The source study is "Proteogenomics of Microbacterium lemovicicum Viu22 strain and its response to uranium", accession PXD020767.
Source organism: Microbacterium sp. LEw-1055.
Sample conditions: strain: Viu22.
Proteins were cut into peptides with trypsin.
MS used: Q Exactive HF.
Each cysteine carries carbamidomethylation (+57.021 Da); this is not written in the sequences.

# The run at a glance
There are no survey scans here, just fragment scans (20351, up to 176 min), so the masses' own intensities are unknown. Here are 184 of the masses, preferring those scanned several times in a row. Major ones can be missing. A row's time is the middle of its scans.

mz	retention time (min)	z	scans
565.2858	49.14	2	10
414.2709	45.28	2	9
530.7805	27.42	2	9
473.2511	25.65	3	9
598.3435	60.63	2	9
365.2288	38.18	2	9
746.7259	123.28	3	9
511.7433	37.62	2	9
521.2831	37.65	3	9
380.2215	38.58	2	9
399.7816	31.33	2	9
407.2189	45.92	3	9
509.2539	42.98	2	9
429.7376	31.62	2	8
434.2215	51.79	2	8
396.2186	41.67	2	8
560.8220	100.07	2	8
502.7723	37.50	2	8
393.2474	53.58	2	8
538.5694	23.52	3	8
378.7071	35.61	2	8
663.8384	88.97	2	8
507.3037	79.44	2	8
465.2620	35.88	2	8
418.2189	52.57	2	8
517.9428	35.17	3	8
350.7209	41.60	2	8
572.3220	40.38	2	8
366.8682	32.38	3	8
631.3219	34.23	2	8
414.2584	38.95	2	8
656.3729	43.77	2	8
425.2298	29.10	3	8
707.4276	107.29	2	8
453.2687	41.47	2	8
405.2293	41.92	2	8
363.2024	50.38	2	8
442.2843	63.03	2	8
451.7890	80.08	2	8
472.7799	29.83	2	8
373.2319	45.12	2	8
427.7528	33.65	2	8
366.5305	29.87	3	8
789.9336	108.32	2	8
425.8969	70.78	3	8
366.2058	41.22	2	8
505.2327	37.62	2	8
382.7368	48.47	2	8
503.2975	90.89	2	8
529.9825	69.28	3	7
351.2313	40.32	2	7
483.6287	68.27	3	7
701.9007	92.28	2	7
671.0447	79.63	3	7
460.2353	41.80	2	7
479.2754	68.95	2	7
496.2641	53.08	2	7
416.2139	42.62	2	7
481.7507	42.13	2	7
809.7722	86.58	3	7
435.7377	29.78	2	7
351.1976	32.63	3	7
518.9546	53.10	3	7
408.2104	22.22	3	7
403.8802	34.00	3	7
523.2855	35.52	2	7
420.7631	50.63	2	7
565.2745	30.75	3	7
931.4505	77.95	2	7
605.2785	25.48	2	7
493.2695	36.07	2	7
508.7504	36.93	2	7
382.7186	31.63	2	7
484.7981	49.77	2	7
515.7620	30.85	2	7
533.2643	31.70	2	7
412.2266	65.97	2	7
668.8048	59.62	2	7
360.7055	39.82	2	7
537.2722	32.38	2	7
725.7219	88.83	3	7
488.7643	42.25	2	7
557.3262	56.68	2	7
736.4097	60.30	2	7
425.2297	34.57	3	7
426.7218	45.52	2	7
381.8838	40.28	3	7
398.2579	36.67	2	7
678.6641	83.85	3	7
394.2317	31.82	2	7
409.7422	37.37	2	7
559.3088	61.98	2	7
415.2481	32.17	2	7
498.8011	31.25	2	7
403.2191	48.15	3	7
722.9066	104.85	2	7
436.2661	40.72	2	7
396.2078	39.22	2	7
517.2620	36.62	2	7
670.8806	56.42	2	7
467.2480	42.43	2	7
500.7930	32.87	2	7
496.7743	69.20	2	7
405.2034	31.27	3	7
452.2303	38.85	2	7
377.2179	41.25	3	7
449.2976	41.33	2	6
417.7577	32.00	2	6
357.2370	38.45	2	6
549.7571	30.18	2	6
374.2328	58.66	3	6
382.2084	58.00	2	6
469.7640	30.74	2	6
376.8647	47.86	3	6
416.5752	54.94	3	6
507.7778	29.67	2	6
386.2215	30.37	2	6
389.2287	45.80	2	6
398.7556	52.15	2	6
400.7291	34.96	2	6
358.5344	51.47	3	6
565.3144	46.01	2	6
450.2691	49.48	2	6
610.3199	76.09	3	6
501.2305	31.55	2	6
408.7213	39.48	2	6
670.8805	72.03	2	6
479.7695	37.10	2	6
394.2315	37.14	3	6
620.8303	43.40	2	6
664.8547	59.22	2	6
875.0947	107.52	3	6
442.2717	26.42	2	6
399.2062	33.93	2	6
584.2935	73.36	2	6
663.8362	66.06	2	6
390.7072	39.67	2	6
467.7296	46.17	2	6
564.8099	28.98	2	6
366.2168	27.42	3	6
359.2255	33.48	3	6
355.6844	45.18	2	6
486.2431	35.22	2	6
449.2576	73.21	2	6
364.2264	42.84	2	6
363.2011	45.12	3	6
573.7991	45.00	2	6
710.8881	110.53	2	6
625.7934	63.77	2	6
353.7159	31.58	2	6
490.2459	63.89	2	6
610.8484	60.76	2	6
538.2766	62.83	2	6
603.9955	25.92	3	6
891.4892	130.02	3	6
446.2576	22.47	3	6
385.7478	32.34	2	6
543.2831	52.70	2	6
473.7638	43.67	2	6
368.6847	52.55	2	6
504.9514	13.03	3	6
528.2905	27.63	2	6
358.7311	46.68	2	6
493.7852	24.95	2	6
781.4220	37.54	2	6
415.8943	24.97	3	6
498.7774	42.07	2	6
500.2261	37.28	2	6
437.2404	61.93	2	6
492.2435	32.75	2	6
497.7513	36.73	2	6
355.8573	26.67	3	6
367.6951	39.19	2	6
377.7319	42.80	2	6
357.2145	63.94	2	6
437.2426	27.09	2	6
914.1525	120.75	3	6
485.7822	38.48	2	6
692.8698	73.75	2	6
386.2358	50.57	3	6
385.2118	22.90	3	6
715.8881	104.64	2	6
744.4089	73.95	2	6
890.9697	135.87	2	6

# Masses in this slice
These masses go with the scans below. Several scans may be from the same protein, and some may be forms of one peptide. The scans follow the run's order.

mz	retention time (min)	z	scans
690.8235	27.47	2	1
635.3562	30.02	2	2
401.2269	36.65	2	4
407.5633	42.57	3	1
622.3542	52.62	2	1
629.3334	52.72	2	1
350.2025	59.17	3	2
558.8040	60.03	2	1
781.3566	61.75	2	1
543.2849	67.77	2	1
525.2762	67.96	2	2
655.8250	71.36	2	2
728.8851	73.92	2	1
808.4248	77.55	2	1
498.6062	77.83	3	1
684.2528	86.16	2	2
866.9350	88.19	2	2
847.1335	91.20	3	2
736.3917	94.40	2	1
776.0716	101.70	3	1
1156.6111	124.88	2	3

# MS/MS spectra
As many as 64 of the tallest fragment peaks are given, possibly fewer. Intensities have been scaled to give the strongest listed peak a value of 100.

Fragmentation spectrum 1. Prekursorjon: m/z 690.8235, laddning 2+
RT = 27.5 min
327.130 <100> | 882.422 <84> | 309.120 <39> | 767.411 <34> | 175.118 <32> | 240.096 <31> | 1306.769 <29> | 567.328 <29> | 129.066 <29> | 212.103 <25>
Candidate sequences: {"(pyro)-QQSATDAETYKR": "99%"}
Assignments:
175.118: y1
212.103: a2
240.096: b2
309.120: b3-H2O
327.130: b3
567.328: y4
767.411: y6
882.422: y7

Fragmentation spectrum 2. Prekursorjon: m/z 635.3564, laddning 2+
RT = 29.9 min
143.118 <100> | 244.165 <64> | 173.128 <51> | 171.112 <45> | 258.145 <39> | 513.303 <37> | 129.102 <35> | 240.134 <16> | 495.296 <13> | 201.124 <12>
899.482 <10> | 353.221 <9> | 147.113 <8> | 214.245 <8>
Candidate sequences: {"AVSLEEKPATPK": "99%"}
Assignments:
129.102: y1-H2O
143.118: a2
147.113: y1
171.112: b2
173.128: internal SL-CO
201.124: internal SL
240.134: b3-H2O
244.165: y2
258.145: b3
353.221: b4-H2O
495.296: y5-H2O
513.303: y5
899.482: y8

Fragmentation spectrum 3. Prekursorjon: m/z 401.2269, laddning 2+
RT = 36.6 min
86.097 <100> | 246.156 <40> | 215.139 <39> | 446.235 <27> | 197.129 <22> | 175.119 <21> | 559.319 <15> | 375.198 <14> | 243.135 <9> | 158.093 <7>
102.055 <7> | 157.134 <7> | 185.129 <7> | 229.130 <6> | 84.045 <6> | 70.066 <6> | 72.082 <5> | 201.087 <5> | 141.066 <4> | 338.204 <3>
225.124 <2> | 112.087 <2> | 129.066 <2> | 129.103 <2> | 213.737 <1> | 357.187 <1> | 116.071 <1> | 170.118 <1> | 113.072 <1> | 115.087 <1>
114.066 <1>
Candidate sequences: {"ELLAEAR": "50%", "EILAEAR": "50%"}
The I/L forms fit the peaks equally well.
Source protein: Helix-turn-helix domain-containing protein (F6W70_15905, A0AAD3WZU4, Microbacterium maritypicum)
Assignments under the best match:
84.045: imm(E-H2O)
86.097: imm(L/I)
102.055: a1
112.087: imm(R-NH3)
157.134: internal LA-CO
158.093: y1-NH3
175.119: y1
185.129: internal LA
201.087: internal AE
215.139: a2
225.124: b2-H2O
229.130: y2-NH3
243.135: b2
246.156: y2
338.204: b3-H2O
357.187: y3-H2O
375.198: y3
446.235: y4
559.319: y5

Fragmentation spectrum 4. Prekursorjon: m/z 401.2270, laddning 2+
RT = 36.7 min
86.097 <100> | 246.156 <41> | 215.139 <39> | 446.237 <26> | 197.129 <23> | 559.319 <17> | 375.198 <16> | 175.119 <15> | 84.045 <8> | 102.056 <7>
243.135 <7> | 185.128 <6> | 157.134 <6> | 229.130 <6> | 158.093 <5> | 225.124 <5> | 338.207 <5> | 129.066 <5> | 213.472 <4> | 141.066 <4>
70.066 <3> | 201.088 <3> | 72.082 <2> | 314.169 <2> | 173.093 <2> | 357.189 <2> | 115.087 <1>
Candidate sequences: {"ELLAEAR": "50%", "EILAEAR": "50%"}
The I/L forms fit the peaks equally well.
Source protein: Helix-turn-helix domain-containing protein (F6W70_15905, A0AAD3WZU4, Microbacterium maritypicum)
Assignments under the best match:
84.045: imm(E-H2O)
86.097: imm(L/I)
102.056: a1
157.134: internal LA-CO
158.093: y1-NH3
173.093: internal AE-CO
175.119: y1
185.128: internal LA
201.088: internal AE
215.139: a2
225.124: b2-H2O
229.130: y2-NH3
243.135: b2
246.156: y2
314.169: internal LAE
338.207: b3-H2O
357.189: y3-H2O
375.198: y3
446.237: y4
559.319: y5

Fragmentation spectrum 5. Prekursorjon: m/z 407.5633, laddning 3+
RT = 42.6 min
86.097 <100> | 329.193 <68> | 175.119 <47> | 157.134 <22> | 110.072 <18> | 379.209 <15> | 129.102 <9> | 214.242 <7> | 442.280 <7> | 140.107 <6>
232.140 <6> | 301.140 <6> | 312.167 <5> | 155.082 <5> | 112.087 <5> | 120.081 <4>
Candidate sequences: {"IQHIDTALPGR": "99%"}
Source protein: Glutamate synthase large subunit (DC432_09105, A0A2T7WGD4, Microbacterium testaceum)
Assignments:
86.097: imm(L/I)
110.072: imm(H)
112.087: imm(R-NH3)
155.082: internal PG
175.119: y1
232.140: y2
312.167: y3-NH3
329.193: y3
379.209: b3
442.280: y4

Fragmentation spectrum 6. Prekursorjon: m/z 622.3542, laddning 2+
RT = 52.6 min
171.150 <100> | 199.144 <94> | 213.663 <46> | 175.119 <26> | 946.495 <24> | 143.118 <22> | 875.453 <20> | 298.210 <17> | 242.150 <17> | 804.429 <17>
Candidate sequences: {"VVVAASGTGLVDR": "90%"}
Assignments:
171.150: a2
175.119: y1
199.144: b2
242.150: internal VAA
298.210: b3
804.429: y8
875.453: y9
946.495: y10

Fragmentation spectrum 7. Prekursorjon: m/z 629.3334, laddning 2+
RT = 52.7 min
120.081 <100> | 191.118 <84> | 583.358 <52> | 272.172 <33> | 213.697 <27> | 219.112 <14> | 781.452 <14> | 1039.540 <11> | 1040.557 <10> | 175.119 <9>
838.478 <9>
Candidate sequences: {"AFSGGGPTPLTPR": "99%"}
Assignments:
120.081: imm(F)
175.119: y1
191.118: a2
219.112: b2
272.172: y2
583.358: y5
781.452: y7
838.478: y8
1039.540: y11

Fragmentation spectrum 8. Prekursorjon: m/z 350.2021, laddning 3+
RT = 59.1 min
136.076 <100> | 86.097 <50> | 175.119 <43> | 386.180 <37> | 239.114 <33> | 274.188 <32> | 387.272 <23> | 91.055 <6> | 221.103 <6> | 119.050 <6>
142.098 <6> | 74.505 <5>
Candidate sequences: {"THFIYLVR": "99%"}
Assignments:
86.097: imm(L/I)
136.076: imm(Y)
175.119: y1
221.103: b2-H2O
239.114: b2
274.188: y2
386.180: b3
387.272: y3

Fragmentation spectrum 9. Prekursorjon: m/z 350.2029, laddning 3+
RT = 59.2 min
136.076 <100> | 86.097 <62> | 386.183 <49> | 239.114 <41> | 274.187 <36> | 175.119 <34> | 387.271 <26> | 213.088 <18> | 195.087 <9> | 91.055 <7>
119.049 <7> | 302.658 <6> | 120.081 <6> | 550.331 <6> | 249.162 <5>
The same precursor as scan 8 and at about the same time. The peaks in common include that scan's b2, b3, y1, y2 and y3.
Candidate sequences: {"THFIYLVR": "99%"}
Assignments:
86.097: imm(L/I)
120.081: imm(F)
136.076: imm(Y)
175.119: y1
239.114: b2
274.187: y2
386.183: b3
387.271: y3
550.331: y4

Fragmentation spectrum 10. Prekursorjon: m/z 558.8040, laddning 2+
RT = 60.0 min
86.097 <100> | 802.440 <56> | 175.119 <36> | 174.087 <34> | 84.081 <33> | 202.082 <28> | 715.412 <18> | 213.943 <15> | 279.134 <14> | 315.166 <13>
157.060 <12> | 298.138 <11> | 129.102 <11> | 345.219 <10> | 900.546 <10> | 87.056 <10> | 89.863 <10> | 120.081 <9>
Candidate sequences: {"NSLSGAIEAVR": "99%"}
Assignments:
86.097: imm(L/I)
87.056: a1
174.087: a2
175.119: y1
202.082: b2
298.138: b3-NH3
315.166: b3
715.412: y7
802.440: y8

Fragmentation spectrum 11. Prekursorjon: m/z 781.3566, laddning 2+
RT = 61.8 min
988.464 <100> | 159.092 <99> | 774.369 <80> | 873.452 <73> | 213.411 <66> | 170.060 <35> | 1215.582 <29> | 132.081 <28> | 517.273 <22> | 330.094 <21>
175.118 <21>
Candidate sequences: {"WCQVDVGEAEGGVR": "90%"}
Assignments:
159.092: imm(W)
175.118: y1
517.273: y5
774.369: y8
873.452: y9
988.464: y10
1215.582: y12

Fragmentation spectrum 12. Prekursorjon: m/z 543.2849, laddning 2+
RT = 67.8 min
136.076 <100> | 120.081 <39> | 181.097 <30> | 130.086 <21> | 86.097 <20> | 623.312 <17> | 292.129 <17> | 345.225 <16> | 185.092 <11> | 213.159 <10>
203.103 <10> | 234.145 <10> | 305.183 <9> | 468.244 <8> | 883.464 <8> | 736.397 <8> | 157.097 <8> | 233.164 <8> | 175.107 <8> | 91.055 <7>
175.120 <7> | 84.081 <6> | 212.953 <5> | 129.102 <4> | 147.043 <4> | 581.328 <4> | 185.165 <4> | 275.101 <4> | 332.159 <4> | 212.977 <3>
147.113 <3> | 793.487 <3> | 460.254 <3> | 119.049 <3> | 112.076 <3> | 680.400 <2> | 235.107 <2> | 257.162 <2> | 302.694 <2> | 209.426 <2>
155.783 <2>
Candidate sequences: {"TTFIYDAVR": "99%"}
Assignments:
86.097: imm(L/I)
120.081: imm(F)
136.076: imm(Y)
175.107: a2
175.120: y1
185.092: b2-H2O
203.103: b2
257.162: y2-NH3
332.159: b3-H2O
345.225: y3
460.254: y4
623.312: y5
736.397: y6
883.464: y7
Probably co-isolated: YQLVIYASK/2 at m/z 542.81, with y1 147.113, y2 234.145, b2 292.129, y3 305.183, y4 468.244, y5 581.328, y6 680.400, y7 793.487

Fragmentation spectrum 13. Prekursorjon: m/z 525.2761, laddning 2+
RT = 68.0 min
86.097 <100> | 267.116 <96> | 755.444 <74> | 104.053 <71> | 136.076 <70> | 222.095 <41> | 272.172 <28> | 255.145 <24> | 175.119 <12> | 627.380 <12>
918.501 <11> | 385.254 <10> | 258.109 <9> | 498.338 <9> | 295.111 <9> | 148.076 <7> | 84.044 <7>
Candidate sequences: {"MYGAEILPR": "99%"}
Assignments:
84.044: imm(E-H2O)
86.097: imm(L/I)
104.053: imm(M)
136.076: imm(Y)
175.119: y1
255.145: y2-NH3
258.109: internal GAE
267.116: a2
272.172: y2
295.111: b2
385.254: y3
498.338: y4
627.380: y5
755.444: y7
918.501: y8

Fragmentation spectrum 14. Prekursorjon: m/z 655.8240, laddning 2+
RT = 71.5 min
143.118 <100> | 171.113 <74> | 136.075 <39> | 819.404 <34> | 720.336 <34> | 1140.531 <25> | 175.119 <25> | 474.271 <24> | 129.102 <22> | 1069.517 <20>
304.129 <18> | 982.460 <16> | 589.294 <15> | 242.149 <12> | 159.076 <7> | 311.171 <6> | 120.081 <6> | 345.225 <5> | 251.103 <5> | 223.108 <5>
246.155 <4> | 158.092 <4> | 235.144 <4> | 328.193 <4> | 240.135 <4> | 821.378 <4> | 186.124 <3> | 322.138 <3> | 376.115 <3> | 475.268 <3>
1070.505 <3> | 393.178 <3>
Candidate sequences: {"AVASYVMDEVAR": "99%"}
Assignments:
136.075: imm(Y)
143.118: a2
158.092: y1-NH3
159.076: internal AS
171.113: b2
175.119: y1
223.108: internal SY-CO
242.149: b3
246.155: y2
251.103: internal SY
304.129: internal ASY-H2O
311.171: b4-H2O
322.138: internal ASY
328.193: y3-NH3
345.225: y3
376.115: internal MDE
474.271: y4
589.294: y5
720.336: y6
819.404: y7
982.460: y8
1140.531: y10

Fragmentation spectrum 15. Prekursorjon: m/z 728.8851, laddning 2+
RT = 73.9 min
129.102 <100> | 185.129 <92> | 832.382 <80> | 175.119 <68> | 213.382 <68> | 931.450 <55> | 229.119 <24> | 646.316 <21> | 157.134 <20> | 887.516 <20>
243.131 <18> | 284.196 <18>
Candidate sequences: {"IAVEIVGEGGDLER": "90%"}
Assignments:
157.134: a2
175.119: y1
185.129: b2
229.119: internal VE
284.196: b3
646.316: y6
832.382: y8
931.450: y9

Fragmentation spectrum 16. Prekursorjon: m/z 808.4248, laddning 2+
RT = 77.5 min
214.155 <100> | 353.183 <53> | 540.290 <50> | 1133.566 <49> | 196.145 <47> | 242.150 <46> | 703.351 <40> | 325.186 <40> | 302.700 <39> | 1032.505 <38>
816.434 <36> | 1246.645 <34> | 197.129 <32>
Candidate sequences: {"QLGALTSELYGPNPR": "99%"}
Assignments:
214.155: a2
242.150: b2
353.183: b4-NH3
540.290: y5
703.351: y6
816.434: y7
1032.505: y9
1133.566: b11
1246.645: y11

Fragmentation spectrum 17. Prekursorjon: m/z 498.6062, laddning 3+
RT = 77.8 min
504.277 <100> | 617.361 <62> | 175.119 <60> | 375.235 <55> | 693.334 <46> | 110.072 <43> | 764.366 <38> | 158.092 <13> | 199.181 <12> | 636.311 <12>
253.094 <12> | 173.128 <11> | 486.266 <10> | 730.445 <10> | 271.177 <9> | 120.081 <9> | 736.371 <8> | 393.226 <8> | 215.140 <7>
Candidate sequences: {"AALHDGAGALLESLR": "99%"}
Assignments:
110.072: imm(H)
158.092: y1-NH3
175.119: y1
253.094: internal HD
271.177: y2-NH3
375.235: y3
393.226: b4
486.266: y4-H2O
504.277: y4
617.361: y5
636.311: b7
693.334: b8
730.445: y6
736.371: a9
764.366: b9

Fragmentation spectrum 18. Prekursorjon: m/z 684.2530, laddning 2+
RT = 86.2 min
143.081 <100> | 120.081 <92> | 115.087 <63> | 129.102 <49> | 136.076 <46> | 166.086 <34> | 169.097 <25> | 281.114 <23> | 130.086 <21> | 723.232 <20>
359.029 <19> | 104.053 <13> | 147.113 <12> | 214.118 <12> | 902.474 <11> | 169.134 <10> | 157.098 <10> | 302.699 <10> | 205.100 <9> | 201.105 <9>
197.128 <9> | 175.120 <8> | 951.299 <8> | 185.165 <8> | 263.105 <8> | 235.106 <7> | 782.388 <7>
Candidate sequences: no peptide assigned

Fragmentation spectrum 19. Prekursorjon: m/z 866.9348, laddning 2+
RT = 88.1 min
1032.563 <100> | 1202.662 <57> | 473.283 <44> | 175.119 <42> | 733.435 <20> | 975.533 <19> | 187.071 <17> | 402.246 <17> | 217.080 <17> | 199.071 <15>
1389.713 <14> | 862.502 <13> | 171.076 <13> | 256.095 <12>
Candidate sequences: {"GASEGEGLGNQFLANIR": "90%"}
Source protein: Ribosome-binding ATPase YchF (ychF, A0A147ETC6, Microbacterium testaceum)
Assignments:
175.119: y1
187.071: internal EG
199.071: internal SE-H2O
217.080: internal SE
402.246: y3
473.283: y4
733.435: y6
975.533: y8
1032.563: y9
1202.662: y11

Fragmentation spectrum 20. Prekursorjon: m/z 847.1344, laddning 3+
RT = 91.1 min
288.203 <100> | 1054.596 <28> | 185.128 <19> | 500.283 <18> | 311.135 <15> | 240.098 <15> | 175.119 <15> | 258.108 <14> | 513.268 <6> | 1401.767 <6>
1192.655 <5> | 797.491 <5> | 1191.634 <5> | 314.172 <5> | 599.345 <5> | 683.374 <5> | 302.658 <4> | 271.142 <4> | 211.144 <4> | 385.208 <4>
Candidate sequences: {"ALEQAAVVTGPTPLHGAEVVVPDLR": "99%"}
Assignments:
175.119: y1
185.128: b2
211.144: internal PL
240.098: internal EQ-H2O
258.108: internal EQ
271.142: internal QAA
288.203: y2
314.172: b3
500.283: y4
513.268: b5
599.345: y5
683.374: b7
797.491: y7
1054.596: y10
1191.634: y11
1401.767: y13

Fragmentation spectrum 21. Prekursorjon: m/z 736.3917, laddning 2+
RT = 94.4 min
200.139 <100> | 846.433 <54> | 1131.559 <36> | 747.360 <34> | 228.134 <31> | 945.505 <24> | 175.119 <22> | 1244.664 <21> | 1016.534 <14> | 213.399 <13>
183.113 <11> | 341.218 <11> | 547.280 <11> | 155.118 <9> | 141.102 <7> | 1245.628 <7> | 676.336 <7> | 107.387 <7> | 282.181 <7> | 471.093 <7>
Candidate sequences: {"NLLDAVVAEGSVER": "99%"}
Assignments:
175.119: y1
200.139: a2
228.134: b2
341.218: b3
547.280: y5
676.336: y6
747.360: y7
846.433: y8
945.505: y9
1016.534: y10
1131.559: y11
1244.664: y12

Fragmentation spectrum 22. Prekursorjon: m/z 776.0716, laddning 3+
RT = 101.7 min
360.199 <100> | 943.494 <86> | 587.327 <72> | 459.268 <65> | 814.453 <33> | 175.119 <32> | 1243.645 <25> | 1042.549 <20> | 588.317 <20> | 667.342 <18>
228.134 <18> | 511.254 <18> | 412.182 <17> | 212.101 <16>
Candidate sequences: {"AGTEAVGVVDAIGSGVENLQVGQR": "90%"}
Assignments:
175.119: y1
212.101: b3-H2O
228.134: internal NL
360.199: y3
412.182: b5-H2O
459.268: y4
511.254: b6-H2O
587.327: y5
667.342: b8-H2O
814.453: y7
943.494: y8
1243.645: y12

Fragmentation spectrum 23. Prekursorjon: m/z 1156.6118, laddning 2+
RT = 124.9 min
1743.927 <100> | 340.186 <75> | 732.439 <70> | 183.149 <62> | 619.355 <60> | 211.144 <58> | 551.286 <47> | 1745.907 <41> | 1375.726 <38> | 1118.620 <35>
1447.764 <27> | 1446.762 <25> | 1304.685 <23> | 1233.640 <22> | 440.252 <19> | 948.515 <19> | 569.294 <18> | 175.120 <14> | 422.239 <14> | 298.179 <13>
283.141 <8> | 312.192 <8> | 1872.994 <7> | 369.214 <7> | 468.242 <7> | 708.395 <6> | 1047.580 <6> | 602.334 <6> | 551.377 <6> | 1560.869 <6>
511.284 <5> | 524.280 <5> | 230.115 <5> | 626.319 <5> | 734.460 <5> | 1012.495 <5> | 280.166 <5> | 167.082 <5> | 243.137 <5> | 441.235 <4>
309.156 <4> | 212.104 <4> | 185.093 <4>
Candidate sequences: {"GATPLEPSLAAADAVTDIPSFLR": "99%"}
Assignments:
167.082: internal PS-H2O
175.120: y1
183.149: internal PL-CO
185.093: internal PS
211.144: internal PL
212.104: b3-H2O
230.115: b3
280.166: internal PSL-H2O
298.179: internal PSL
309.156: b4-H2O
312.192: internal TPL
340.186: internal PLE
369.214: internal PSLA
422.239: b5-H2O
440.252: b5
441.235: internal TPLE
511.284: internal PSLAAA
551.286: b6-H2O
569.294: b6
602.334: y5-NH3
619.355: y5
732.439: y6
948.515: y8
1047.580: y9
1118.620: y10
1233.640: y11
1304.685: y12
1375.726: y13
1446.762: y14
1447.764: y14 iso1
1743.927: y17
1872.994: y18

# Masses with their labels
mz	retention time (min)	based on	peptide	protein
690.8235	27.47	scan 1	(pyro)-QQSATDAETYKR	-
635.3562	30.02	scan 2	AVSLEEKPATPK	-
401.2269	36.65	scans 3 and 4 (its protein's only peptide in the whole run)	ELLAEAR (I or L uncertain)	Helix-turn-helix domain-containing protein (A0AAD3WZU4) (rests on one peptide)
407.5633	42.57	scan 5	IQHIDTALPGR	Glutamate synthase large subunit (A0A2T7WGD4)
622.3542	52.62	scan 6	VVVAASGTGLVDR	-
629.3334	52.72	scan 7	AFSGGGPTPLTPR	-
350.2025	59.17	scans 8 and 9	THFIYLVR	-
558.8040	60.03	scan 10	NSLSGAIEAVR	-
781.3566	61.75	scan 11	WCQVDVGEAEGGVR	-
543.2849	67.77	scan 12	TTFIYDAVR	-
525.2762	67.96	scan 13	MYGAEILPR	-
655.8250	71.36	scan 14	AVASYVMDEVAR	-
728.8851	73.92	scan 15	IAVEIVGEGGDLER	-
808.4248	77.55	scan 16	QLGALTSELYGPNPR	-
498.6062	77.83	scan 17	AALHDGAGALLESLR	-
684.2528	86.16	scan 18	unlabelled	-
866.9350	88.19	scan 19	GASEGEGLGNQFLANIR	ychF
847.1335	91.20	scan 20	ALEQAAVVTGPTPLHGAEVVVPDLR	-
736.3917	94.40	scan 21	NLLDAVVAEGSVER	-
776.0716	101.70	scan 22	AGTEAVGVVDAIGSGVENLQVGQR	-
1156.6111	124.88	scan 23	GATPLEPSLAAADAVTDIPSFLR	-